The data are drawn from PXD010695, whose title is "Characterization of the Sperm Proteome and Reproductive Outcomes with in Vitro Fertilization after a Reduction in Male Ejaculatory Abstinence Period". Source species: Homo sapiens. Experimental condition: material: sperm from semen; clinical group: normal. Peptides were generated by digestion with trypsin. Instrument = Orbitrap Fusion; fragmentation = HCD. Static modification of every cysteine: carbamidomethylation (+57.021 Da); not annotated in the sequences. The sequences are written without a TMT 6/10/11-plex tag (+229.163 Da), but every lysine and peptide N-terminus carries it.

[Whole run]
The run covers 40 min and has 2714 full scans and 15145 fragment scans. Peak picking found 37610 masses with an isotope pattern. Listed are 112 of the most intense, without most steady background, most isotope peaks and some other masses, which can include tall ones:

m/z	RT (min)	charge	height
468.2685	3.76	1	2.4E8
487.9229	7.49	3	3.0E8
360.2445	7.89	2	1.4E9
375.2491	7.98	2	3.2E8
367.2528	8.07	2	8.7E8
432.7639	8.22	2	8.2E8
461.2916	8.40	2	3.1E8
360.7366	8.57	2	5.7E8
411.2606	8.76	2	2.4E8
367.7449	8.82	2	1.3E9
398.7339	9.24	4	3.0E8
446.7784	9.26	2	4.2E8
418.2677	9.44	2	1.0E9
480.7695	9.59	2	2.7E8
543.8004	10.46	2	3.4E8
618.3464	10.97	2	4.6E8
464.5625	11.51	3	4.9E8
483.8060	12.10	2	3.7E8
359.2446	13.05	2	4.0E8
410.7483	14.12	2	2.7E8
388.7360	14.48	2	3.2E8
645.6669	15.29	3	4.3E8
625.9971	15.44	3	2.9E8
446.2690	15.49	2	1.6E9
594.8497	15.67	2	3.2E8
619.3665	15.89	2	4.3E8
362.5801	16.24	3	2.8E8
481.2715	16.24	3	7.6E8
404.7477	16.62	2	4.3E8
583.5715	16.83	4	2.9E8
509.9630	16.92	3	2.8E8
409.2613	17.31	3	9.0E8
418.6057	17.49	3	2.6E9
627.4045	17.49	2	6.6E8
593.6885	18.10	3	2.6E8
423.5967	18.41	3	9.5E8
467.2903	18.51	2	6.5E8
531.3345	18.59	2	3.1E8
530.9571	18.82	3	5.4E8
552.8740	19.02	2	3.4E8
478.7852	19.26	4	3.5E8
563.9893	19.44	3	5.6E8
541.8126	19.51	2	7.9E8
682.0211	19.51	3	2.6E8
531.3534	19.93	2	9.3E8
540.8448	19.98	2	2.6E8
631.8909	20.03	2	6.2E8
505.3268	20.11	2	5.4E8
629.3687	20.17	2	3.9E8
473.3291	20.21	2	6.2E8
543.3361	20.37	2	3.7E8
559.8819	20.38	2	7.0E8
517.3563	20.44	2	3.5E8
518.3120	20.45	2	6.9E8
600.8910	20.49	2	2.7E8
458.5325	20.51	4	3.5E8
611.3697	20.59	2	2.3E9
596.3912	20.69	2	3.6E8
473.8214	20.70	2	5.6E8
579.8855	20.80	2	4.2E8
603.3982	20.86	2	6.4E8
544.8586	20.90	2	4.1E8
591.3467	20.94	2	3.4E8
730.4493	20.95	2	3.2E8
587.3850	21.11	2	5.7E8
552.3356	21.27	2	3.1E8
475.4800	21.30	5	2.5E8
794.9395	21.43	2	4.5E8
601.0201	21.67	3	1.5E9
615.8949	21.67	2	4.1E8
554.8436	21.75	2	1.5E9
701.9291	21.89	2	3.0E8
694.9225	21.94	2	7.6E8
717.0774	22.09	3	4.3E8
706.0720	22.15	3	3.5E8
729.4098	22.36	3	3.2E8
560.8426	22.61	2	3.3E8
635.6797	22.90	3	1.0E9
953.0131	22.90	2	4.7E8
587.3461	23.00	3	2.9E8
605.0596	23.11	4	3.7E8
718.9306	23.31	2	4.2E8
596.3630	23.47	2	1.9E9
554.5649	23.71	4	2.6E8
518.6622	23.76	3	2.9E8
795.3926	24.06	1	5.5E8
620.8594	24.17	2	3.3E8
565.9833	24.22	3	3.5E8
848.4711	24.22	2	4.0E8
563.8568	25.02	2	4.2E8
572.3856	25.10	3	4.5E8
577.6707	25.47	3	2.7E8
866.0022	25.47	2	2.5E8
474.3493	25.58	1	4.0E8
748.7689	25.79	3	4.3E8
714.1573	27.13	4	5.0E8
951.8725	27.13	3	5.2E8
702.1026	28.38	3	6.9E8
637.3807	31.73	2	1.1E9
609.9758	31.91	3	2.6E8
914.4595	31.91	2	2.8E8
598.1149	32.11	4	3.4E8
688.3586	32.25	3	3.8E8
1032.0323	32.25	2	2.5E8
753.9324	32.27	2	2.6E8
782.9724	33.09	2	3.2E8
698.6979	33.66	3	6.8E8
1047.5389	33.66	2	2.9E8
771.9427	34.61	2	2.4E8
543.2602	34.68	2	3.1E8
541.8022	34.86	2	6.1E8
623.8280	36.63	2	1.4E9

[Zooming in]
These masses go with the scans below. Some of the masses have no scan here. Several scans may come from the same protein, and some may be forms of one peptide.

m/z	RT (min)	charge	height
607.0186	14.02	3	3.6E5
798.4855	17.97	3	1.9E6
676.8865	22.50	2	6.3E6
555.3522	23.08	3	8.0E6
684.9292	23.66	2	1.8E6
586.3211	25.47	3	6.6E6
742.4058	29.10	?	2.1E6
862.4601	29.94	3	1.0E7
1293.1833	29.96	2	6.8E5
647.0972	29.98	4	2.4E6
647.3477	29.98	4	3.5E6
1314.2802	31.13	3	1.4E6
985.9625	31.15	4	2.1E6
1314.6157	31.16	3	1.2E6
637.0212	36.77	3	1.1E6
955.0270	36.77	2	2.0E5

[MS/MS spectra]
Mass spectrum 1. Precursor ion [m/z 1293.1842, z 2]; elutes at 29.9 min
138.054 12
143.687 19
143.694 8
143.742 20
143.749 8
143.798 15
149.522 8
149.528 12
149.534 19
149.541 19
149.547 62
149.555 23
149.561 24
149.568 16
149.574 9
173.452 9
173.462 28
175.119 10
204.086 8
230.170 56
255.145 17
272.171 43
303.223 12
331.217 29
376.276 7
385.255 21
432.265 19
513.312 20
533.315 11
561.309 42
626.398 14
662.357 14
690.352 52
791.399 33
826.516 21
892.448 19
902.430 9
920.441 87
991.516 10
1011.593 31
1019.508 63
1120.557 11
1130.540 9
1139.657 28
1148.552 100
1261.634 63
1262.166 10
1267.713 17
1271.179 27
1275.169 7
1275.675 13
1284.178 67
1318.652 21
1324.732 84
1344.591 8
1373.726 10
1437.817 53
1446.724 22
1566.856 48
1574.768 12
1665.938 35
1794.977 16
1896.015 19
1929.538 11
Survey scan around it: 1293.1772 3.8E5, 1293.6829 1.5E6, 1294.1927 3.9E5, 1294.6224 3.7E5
Peaks accounted for: 175.119 [y1], 272.171 [y2], 385.255 [y3], 513.312 [y4], 626.398 [y5], 826.516 [y7], 1011.593 [y9], 1139.657 [y10], 1267.713 [y11], 1324.732 [y12], 1437.817 [y13], 1566.856 [y14], 1665.938 [y15], 1794.977 [y16], 1896.015 [y17], 331.217 [b1], 432.265 [b2], 561.309 [b3], 690.352 [b4], 791.399 [b5], 920.441 [b6], 1019.508 [b7], 1148.552 [b8], 1261.634 [b9], 1318.652 [b10], 1446.724 [b11], 1574.768 [b12], 255.145 [y2-NH3], 902.430 [b6-H2O], 1130.540 [b8-H2O], 303.223 [a1], 533.315 [a3], 662.357 [a4], 892.448 [a6], 991.516 [a7], 1120.557 [a8], 1284.178 [precursor-H2O++], 230.170 [intact tag]
Hits:
1. TTEETEVELGQQGQSLLQLPR 0.99
From: Sperm acrosome developmental regulator (SPACDR, Q8IZ16)

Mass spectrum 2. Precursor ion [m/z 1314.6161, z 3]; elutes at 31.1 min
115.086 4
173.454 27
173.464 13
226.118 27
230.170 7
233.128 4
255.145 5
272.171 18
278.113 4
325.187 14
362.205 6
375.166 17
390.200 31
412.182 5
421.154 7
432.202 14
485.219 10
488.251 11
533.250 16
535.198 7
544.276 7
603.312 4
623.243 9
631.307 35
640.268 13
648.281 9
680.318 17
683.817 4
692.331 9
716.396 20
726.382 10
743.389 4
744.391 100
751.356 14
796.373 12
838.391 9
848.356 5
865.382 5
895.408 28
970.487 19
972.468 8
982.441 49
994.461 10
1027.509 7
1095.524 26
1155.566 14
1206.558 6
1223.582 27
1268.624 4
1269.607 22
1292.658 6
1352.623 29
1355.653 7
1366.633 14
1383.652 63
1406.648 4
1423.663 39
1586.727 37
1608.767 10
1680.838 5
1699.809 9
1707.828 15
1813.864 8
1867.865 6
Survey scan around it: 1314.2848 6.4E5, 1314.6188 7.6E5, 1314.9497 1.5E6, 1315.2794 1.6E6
Peaks accounted for: 272.171 [y2], 432.202 [y3], 533.250 [y4], 680.318 [y5], 751.356 [y6], 838.391 [y7], 895.408 [y8], 982.441 [y9], 1095.524 [y10], 1223.582 [y11], 1352.623 [y12], 1423.663 [y13], 1586.727 [y14], 1699.809 [y15], 1813.864 [y16], 390.200 [b1], 544.276 [b3], 631.307 [b4], 744.391 [b5], 970.487 [b7], 1027.509 [b8], 1155.566 [b9], 1269.607 [b10], 1383.652 [b11], 1608.767 [b13], 1707.828 [b14], 1867.865 [b15], 255.145 [y2-NH3], 1206.558 [y11-NH3], 1406.648 [y13-NH3], 726.382 [b5-H2O], 1366.633 [b11-NH3], 362.205 [a1], 603.312 [a4], 716.396 [a5], 1355.653 [a11], 226.118 [PQ internal], 278.113 [YN internal], 325.187 [PQV internal], 375.166 [PYN internal], 412.182 [PEGQ internal], 421.154 [CPY internal], 485.219 [PQVC internal], 488.251 [PYNL internal], 535.198 [CPYN internal], 640.268 [PEGQNN internal], 230.170 [intact tag]
Hits:
1. CPGSLPEGQNNPQVCPYNLYAEQLSGSAFTCPR at M+1 0.98
From: Homogentisate 1,2-dioxygenase (HGD, Q93099)

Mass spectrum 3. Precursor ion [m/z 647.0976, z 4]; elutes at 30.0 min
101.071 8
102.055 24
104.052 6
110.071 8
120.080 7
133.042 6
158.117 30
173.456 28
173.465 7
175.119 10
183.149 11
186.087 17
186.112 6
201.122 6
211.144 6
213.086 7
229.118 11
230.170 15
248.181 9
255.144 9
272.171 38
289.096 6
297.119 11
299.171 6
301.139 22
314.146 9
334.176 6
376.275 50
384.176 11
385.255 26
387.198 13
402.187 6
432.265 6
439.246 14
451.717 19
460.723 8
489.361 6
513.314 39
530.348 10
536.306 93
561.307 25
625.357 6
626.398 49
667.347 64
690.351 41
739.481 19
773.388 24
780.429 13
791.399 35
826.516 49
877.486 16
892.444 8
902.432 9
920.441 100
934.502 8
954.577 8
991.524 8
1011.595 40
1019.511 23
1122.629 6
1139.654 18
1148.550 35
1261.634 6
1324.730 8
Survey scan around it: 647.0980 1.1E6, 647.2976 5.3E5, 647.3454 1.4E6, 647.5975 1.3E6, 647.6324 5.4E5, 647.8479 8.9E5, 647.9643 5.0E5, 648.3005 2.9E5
The same neutral mass as scan 1, in a different charge state and at about the same time. Shared peaks include that scan's y2, y3, y4, y5, y7, y9, y10 and y12.
Peaks accounted for: 175.119 [y1], 272.171 [y2], 385.255 [y3], 513.314 [y4], 626.398 [y5], 739.481 [y6], 826.516 [y7], 954.577 [y8], 1011.595 [y9], 1139.654 [y10], 1324.730 [y12], 432.265 [b2], 561.307 [b3], 690.351 [b4], 791.399 [b5], 920.441 [b6], 1019.511 [b7], 1148.550 [b8], 1261.634 [b9], 255.144 [y2-NH3], 1122.629 [y10-NH3], 625.357 [y11-H2O++], 773.388 [b5-H2O], 902.432 [b6-H2O], 892.444 [a6], 183.149 [LP-CO internal], 186.087 [GQ internal], 201.122 [SL internal], 211.144 [LP internal], 229.118 [EV internal], 299.171 [LGQ internal], 314.146 [GQQ internal], 101.071 [imm. Q], 102.055 [imm. E], 230.170 [intact tag]
Hits:
1. TTEETEVELGQQGQSLLQLPR 0.99
From: Sperm acrosome developmental regulator (SPACDR, Q8IZ16)

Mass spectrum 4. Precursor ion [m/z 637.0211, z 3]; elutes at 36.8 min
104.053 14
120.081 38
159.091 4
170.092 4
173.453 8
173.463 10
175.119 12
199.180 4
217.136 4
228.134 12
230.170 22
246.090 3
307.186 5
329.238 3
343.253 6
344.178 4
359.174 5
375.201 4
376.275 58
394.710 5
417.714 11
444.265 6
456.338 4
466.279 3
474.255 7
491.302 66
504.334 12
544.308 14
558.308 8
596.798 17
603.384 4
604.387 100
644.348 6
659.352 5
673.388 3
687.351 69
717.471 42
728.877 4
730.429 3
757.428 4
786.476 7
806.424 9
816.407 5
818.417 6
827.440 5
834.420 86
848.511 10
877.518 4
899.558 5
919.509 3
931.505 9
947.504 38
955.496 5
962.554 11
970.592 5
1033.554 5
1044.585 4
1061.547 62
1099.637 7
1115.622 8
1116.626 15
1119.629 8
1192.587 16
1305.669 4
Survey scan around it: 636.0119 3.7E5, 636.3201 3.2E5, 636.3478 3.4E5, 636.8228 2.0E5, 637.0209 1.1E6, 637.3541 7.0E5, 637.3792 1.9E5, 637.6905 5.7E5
Peaks accounted for: 376.275 [y1], 491.302 [y2], 604.387 [y3], 717.471 [y4], 848.511 [y5], 962.554 [y6], 329.238 [b1], 444.265 [b2], 558.308 [b3], 687.351 [b4], 834.420 [b5], 947.504 [b6], 1061.547 [b7], 1192.587 [b8], 1305.669 [b9], 816.407 [b5-H2O], 659.352 [a4], 806.424 [a5], 919.509 [a6], 1033.554 [a7], 228.134 [LN internal], 246.090 [NM internal], 359.174 [LNM internal], 104.053 [imm. M], 120.081 [imm. F], 230.170 [intact tag]
Hits:
1. VDNEFLNMLLDK 0.99
From: SURP and G-patch domain-containing protein 2 (SUGP2, Q8IX01)
Probable co-eluting peptide: LLCGLLAER (2+, m/z 637.38): 175.119 [y1], 375.201 [y3], 456.338 [b2], 673.388 [b4], 786.476 [b5], 818.417 [y7], 899.558 [b6], 931.505 [y8], 970.592 [b7], 1099.637 [b8]

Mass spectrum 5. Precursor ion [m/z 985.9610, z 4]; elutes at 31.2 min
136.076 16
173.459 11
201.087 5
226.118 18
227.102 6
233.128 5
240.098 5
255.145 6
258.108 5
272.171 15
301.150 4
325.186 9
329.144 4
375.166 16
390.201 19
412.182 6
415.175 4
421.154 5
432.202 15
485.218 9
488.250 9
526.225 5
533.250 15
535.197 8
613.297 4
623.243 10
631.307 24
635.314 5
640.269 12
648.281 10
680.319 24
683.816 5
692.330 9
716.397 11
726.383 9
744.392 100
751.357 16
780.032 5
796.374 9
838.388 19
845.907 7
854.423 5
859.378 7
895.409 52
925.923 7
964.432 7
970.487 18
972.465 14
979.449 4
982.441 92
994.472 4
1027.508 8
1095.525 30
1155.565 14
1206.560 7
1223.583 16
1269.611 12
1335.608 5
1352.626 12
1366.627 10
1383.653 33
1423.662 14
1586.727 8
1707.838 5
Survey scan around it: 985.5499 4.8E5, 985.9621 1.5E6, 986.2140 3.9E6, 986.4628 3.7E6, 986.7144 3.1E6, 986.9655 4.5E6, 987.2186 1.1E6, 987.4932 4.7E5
Peaks accounted for: 272.171 [y2], 432.202 [y3], 533.250 [y4], 680.319 [y5], 751.357 [y6], 838.388 [y7], 895.409 [y8], 982.441 [y9], 1095.525 [y10], 1223.583 [y11], 1352.626 [y12], 1423.662 [y13], 1586.727 [y14], 390.201 [b1], 631.307 [b4], 744.392 [b5], 970.487 [b7], 1027.508 [b8], 1155.565 [b9], 1269.611 [b10], 1383.653 [b11], 1707.838 [b14], 255.145 [y2-NH3], 415.175 [y3-NH3], 964.432 [y9-H2O], 1206.560 [y11-NH3], 1335.608 [y12-NH3], 613.297 [b4-H2O], 726.383 [b5-H2O], 1366.627 [b11-NH3], 716.397 [a5], 201.087 [AE internal], 226.118 [PQ internal], 227.102 [PE internal], 240.098 [EQ-H2O internal], 258.108 [EQ internal], 325.186 [PQV internal], 329.144 [AEQ internal], 375.166 [PYN internal], 412.182 [PEGQ internal], 421.154 [CPY internal], 485.218 [PQVC internal], 488.250 [PYNL internal], 526.225 [PEGQN internal], 535.197 [CPYN internal], 640.269 [PEGQNN internal], 136.076 [imm. Y]
Hits:
1. CPGSLPEGQNNPQVCPYNLYAEQLSGSAFTCPR 0.99
From: Homogentisate 1,2-dioxygenase (HGD, Q93099)

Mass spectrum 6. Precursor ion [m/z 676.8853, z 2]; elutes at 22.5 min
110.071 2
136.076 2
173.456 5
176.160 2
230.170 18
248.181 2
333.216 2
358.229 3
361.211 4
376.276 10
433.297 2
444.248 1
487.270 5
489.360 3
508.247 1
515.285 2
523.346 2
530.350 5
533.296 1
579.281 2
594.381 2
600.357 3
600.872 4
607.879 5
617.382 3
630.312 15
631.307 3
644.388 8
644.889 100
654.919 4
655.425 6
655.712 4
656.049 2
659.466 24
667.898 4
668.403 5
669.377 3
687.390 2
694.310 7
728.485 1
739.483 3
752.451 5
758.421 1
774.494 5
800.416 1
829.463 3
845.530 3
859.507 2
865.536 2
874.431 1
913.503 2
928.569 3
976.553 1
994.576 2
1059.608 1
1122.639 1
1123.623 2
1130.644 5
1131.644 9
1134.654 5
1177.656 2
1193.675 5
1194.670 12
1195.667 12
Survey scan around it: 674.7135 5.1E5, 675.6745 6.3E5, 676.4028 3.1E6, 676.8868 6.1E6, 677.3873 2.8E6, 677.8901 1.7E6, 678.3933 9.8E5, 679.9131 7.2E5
Peaks accounted for: 376.276 [y1], 489.360 [y2], 659.466 [y4], 774.494 [y5], 845.530 [y6], 361.211 [b1], 508.247 [b2], 579.281 [b3], 694.310 [b4], 928.569 [y7-CH4SO], 444.248 [b2-CH4SO], 515.285 [b3-CH4SO], 630.312 [b4-CH4SO], 800.416 [b6-CH4SO], 913.503 [b7-CH4SO], 333.216 [a1], 644.889 [precursor-CH4SO++], 230.170 [intact tag]
Hits:
1. MM(ox)AN(deam)GILK 0.80
2. M(ox)MAN(deam)GILK 0.20
The peaks do not settle the modification site.
From: Adenosylhomocysteinase (AHCY, P23526)

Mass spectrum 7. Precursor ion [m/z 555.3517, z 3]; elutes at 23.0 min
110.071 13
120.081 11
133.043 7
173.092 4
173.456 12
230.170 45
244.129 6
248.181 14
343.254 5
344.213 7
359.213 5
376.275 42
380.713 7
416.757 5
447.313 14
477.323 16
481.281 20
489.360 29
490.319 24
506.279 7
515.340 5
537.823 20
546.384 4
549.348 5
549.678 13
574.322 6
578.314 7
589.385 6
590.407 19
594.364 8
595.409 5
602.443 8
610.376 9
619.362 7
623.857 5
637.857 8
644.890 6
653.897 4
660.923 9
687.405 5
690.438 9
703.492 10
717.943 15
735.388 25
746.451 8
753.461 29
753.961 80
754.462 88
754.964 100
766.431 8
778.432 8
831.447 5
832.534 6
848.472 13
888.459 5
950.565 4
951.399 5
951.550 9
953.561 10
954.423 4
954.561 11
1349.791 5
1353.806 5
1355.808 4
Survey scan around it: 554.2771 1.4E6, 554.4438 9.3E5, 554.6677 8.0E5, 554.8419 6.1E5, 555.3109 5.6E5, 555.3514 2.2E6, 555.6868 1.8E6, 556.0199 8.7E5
Peaks accounted for: 376.275 [y1], 477.323 [y2], 590.407 [y3], 703.492 [y4], 832.534 [y5], 660.923 [y7++], 344.213 [b1], 416.757 [b3++], 481.281 [b4++], 537.823 [b5++], 594.364 [b6++], 644.890 [b7++], 549.348 [precursor-H2O+++], 549.678 [precursor-NH3+++], 230.170 [intact tag]
Hits:
1. NMKEILTK 0.99
From: Leucine zipper transcription factor-like protein 1 (LZTFL1, Q9NQ48)
Probable co-eluting peptide: FQTEIQTVNK (3+, m/z 555.99): 490.319 [y2], 589.385 [y3], 690.438 [y4], 735.388 [b4], 848.472 [b5]

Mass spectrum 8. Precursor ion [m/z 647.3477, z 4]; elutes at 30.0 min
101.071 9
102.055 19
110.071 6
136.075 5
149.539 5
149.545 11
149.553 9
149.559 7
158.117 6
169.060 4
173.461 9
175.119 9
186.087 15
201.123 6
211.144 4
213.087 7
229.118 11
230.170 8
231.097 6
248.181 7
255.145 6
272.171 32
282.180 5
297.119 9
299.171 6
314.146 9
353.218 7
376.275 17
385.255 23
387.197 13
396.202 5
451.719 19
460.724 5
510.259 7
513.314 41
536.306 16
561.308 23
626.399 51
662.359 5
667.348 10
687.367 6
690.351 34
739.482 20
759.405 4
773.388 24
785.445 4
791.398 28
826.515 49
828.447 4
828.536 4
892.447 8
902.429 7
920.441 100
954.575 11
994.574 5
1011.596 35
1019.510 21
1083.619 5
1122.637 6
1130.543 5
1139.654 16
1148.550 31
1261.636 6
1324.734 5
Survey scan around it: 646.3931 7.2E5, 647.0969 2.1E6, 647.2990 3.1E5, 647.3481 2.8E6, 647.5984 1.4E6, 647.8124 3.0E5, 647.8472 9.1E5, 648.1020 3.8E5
Peaks accounted for: 175.119 [y1], 272.171 [y2], 385.255 [y3], 513.314 [y4], 626.399 [y5], 739.482 [y6], 826.515 [y7], 954.575 [y8], 1011.596 [y9], 1139.654 [y10], 1324.734 [y12], 561.308 [b3], 690.351 [b4], 791.398 [b5], 920.441 [b6], 1019.510 [b7], 1148.550 [b8], 1261.636 [b9], 255.145 [y2-NH3], 994.574 [y9-NH3], 1122.637 [y10-NH3], 773.388 [b5-H2O], 902.429 [b6-H2O], 1130.543 [b8-H2O], 662.359 [a4], 892.447 [a6], 186.087 [GQ internal], 201.123 [SL internal], 211.144 [LP internal], 213.087 [TE-H2O internal], 229.118 [EV internal], 231.097 [TE internal], 299.171 [LGQ internal], 314.146 [GQQ internal], 101.071 [imm. Q], 102.055 [imm. E], 230.170 [intact tag]
Hits:
1. TTEETEVELGQQGQSLLQLPR at M+1 0.99
From: Sperm acrosome developmental regulator (SPACDR, Q8IZ16)

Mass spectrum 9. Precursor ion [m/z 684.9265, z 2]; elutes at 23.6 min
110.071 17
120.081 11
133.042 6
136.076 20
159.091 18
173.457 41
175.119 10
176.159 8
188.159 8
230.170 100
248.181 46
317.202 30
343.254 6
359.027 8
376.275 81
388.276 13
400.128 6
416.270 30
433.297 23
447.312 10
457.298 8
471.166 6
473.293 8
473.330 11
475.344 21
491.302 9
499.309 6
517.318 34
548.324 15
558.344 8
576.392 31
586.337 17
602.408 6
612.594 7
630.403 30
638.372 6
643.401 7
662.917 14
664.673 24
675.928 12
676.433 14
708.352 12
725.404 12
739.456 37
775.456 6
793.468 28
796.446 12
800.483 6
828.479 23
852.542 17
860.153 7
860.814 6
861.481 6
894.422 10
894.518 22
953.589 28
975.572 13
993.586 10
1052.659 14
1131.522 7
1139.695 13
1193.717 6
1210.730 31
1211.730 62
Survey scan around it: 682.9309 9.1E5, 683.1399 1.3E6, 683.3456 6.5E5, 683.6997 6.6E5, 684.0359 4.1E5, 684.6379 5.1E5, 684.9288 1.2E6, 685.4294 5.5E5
Peaks accounted for: 376.275 [y1], 475.344 [y2], 576.392 [y3], 739.456 [y4], 852.542 [y5], 953.589 [y6], 1052.659 [y7], 317.202 [b1], 416.270 [b2], 517.318 [b3], 630.403 [b4], 793.468 [b5], 894.518 [b6], 993.586 [b7], 499.309 [b3-H2O], 775.456 [b5-H2O], 975.572 [b7-H2O], 388.276 [a2], 602.408 [a4], 675.928 [precursor-H2O++], 136.076 [imm. Y], 230.170 [intact tag], 676.433 [precursor-H2O++ isotope]
Hits:
1. SVTLYTVK 0.99
From: Neurolysin, mitochondrial (NLN, Q9BYT8)

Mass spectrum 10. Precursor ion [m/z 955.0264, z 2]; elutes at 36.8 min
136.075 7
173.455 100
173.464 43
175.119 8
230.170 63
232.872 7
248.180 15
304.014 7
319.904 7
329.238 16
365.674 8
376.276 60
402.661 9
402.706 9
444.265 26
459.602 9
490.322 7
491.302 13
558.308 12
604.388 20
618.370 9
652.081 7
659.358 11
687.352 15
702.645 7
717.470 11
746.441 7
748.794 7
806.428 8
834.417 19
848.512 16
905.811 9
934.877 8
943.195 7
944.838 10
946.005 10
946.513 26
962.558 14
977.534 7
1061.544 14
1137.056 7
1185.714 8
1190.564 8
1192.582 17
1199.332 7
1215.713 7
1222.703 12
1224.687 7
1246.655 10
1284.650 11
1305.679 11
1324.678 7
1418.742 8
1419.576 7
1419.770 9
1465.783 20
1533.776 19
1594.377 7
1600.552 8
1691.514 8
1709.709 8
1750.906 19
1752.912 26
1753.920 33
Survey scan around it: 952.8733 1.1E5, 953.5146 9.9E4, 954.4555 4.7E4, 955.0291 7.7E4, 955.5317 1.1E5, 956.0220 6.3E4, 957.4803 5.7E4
Same neutral mass as scan 4, at another charge and at about the same time. Shared peaks include scan 4's b8, b9, y1, y2, y3, y4, y5 and y6.
Peaks accounted for: 376.276 [y1], 491.302 [y2], 604.388 [y3], 717.470 [y4], 848.512 [y5], 962.558 [y6], 1222.703 [y8], 1465.783 [y10], 329.238 [b1], 444.265 [b2], 558.308 [b3], 687.352 [b4], 834.417 [b5], 1061.544 [b7], 1192.582 [b8], 1305.679 [b9], 1418.742 [b10], 1533.776 [b11], 659.358 [a4], 806.428 [a5], 946.513 [precursor-NH3++], 230.170 [intact tag]
Hits:
1. VDNEFLNMLLDK 0.99
From: SURP and G-patch domain-containing protein 2 (SUGP2, Q8IX01)

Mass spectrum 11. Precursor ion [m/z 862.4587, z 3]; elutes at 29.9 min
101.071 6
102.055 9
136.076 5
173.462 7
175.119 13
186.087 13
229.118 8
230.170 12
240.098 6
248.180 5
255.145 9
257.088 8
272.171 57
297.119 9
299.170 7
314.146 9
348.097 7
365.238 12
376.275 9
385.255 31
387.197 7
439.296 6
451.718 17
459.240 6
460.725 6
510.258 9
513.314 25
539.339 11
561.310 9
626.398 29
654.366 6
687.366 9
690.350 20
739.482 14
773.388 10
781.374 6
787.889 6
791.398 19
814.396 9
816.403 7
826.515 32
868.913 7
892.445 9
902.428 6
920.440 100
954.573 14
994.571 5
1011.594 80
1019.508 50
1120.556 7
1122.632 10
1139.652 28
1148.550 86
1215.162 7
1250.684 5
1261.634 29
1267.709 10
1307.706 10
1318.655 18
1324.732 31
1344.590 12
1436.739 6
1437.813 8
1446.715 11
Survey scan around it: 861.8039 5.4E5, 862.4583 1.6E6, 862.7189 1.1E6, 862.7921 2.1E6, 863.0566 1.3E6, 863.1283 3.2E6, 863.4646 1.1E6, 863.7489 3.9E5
The same neutral mass as scan 1, at another charge and at about the same time. Shared peaks include that scan's y4, y5, y7, y9, y10, y11, y12 and y13.
Peaks accounted for: 175.119 [y1], 272.171 [y2], 385.255 [y3], 513.314 [y4], 626.398 [y5], 739.482 [y6], 826.515 [y7], 954.573 [y8], 1011.594 [y9], 1139.652 [y10], 1267.709 [y11], 1324.732 [y12], 1437.813 [y13], 561.310 [b3], 690.350 [b4], 791.398 [b5], 920.440 [b6], 1019.508 [b7], 1148.550 [b8], 1261.634 [b9], 1318.655 [b10], 1446.715 [b11], 255.145 [y2-NH3], 994.571 [y9-NH3], 1122.632 [y10-NH3], 1250.684 [y11-NH3], 1307.706 [y12-NH3], 773.388 [b5-H2O], 902.428 [b6-H2O], 892.445 [a6], 1120.556 [a8], 186.087 [GQ internal], 229.118 [EV internal], 299.170 [LGQ internal], 314.146 [GQQ internal], 101.071 [imm. Q], 102.055 [imm. E], 230.170 [intact tag]
Hits:
1. TTEETEVELGQQGQSLLQLPR 0.99
From: Sperm acrosome developmental regulator (SPACDR, Q8IZ16)

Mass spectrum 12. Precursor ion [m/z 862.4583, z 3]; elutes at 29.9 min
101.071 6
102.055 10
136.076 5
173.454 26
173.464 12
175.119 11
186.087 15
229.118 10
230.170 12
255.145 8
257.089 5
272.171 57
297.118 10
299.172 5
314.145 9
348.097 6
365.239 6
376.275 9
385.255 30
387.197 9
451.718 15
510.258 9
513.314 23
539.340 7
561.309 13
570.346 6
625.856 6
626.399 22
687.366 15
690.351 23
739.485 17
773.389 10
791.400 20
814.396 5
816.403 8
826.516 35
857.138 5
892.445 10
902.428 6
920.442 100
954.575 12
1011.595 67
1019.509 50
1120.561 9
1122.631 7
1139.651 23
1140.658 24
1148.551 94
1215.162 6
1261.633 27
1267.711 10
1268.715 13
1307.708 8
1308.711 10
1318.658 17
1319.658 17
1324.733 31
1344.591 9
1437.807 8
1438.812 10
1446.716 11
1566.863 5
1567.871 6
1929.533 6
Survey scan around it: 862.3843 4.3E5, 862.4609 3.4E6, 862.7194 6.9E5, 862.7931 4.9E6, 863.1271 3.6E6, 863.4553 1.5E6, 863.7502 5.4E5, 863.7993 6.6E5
Same neutral mass as scan 1, at another charge and at about the same time. Shared peaks include that scan's y5, y7, y9, y10, y11, y12, y13 and y14.
Peaks accounted for: 175.119 [y1], 272.171 [y2], 385.255 [y3], 513.314 [y4], 626.399 [y5], 739.485 [y6], 826.516 [y7], 954.575 [y8], 1011.595 [y9], 1139.651 [y10], 1267.711 [y11], 1324.733 [y12], 1437.807 [y13], 1566.863 [y14], 561.309 [b3], 690.351 [b4], 791.400 [b5], 920.442 [b6], 1019.509 [b7], 1148.551 [b8], 1261.633 [b9], 1318.658 [b10], 1446.716 [b11], 255.145 [y2-NH3], 1122.631 [y10-NH3], 1307.708 [y12-NH3], 773.389 [b5-H2O], 902.428 [b6-H2O], 892.445 [a6], 1120.561 [a8], 186.087 [GQ internal], 229.118 [EV internal], 299.172 [LGQ internal], 314.145 [GQQ internal], 101.071 [imm. Q], 102.055 [imm. E], 230.170 [intact tag], 1140.658 [y10 isotope], 1268.715 [y11 isotope], 1308.711 [y12-NH3 isotope], 1319.658 [b10 isotope], 1438.812 [y13 isotope], 1567.871 [y14 isotope]
Hits:
1. TTEETEVELGQQGQSLLQLPR 0.99
From: Sperm acrosome developmental regulator (SPACDR, Q8IZ16)

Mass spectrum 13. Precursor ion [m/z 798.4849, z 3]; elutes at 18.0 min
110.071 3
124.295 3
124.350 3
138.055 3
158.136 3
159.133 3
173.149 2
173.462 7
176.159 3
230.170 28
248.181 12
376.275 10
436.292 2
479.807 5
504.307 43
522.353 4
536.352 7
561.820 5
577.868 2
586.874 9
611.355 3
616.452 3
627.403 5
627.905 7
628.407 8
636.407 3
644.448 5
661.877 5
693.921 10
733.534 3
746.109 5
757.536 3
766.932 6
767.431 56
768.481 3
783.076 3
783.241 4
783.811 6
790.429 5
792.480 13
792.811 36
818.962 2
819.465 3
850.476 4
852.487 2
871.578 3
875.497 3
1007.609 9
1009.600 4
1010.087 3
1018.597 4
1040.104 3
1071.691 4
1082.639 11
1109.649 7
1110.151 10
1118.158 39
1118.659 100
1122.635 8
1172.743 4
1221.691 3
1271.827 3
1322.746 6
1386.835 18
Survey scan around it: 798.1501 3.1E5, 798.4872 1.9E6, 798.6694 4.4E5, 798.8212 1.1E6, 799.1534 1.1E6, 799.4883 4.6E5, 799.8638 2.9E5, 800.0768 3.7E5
Peaks accounted for: 376.275 [y1], 733.534 [y2], 1007.609 [y4], 504.307 [y4++], 1122.635 [y5], 561.820 [y5++], 1221.691 [y6], 611.355 [y6++], 1322.746 [y7], 661.877 [y7++], 818.962 [y10++], 875.497 [y11++], 644.448 [b2], 757.536 [b3], 871.578 [b4], 436.292 [b4++], 479.807 [b5++], 1071.691 [b6], 536.352 [b6++], 1172.743 [b7], 586.874 [b7++], 636.407 [b8++], 1386.835 [b9], 693.921 [b9++], 577.868 [b7-H2O++], 627.403 [b8-H2O++], 616.452 [a2], 792.480 [precursor-H2O+++], 792.811 [precursor-NH3+++], 230.170 [intact tag], 627.905 [b8-H2O++ isotope], 628.407 [b8-H2O++ 2nd isotope], 819.465 [y10++ isotope]
Hits:
1. GKINSITVDNCKK 0.99
From: Adenylyl cyclase-associated protein 1 (CAP1, Q01518)

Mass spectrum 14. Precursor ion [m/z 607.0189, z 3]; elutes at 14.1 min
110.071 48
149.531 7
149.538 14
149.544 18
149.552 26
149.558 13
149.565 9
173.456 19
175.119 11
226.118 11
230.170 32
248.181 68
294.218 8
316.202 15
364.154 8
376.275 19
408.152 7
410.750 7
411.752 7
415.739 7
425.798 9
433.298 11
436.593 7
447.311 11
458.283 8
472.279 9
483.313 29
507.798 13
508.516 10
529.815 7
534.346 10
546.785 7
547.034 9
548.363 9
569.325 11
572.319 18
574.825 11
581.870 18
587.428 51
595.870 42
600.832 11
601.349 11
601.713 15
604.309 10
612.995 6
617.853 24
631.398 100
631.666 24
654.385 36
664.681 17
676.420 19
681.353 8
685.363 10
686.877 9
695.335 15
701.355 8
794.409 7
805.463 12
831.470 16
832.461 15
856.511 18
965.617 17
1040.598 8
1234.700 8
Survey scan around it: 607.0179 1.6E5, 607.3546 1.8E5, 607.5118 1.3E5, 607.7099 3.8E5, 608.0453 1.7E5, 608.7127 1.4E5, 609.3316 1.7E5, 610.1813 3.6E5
Peaks accounted for: 376.275 [y1], 447.311 [y2], 548.363 [y3], 676.420 [y5], 805.463 [y6], 415.739 [b6++], 472.279 [b7++], 507.798 [b8++], 572.319 [b9++], 600.832 [b10++], 686.877 [b12++], 601.349 [precursor-NH3+++], 230.170 [intact tag]
Hits:
1. GR(me)GTSQLAEGATAK 0.35
From: Microtubule-associated serine/threonine-protein kinase 2 (MAST2, Q6P0Q8), if the peptide is right

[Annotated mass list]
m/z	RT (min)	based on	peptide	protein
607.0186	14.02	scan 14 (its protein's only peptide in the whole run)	GR(me)GTSQLAEGATAK (only a guess)	MAST2, if the peptide is right (rests on one peptide)
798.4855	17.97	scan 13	GKINSITVDNCKK	CAP1
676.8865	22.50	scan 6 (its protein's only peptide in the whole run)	MM(ox)AN(deam)GILK (site uncertain)	AHCY (rests on one peptide)
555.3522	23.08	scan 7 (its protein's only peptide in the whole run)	NMKEILTK	LZTFL1 (rests on one peptide)
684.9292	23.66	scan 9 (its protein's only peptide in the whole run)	SVTLYTVK	NLN (rests on one peptide)
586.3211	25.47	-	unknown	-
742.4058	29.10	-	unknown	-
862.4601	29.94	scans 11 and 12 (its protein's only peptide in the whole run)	TTEETEVELGQQGQSLLQLPR	SPACDR (rests on one peptide)
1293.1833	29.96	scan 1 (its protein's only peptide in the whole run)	TTEETEVELGQQGQSLLQLPR	SPACDR (rests on one peptide)
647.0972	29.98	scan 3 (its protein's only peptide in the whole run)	TTEETEVELGQQGQSLLQLPR	SPACDR (rests on one peptide)
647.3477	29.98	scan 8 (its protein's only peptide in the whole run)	TTEETEVELGQQGQSLLQLPR at M+1	SPACDR (rests on one peptide)
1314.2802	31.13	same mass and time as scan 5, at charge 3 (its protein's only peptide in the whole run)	CPGSLPEGQNNPQVCPYNLYAEQLSGSAFTCPR	HGD (rests on one peptide)
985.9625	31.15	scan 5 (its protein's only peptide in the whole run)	CPGSLPEGQNNPQVCPYNLYAEQLSGSAFTCPR	HGD (rests on one peptide)
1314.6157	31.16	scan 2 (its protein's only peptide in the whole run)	CPGSLPEGQNNPQVCPYNLYAEQLSGSAFTCPR at M+1	HGD (rests on one peptide)
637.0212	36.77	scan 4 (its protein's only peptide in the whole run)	VDNEFLNMLLDK	SUGP2 (rests on one peptide)
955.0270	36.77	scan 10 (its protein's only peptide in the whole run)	VDNEFLNMLLDK	SUGP2 (rests on one peptide)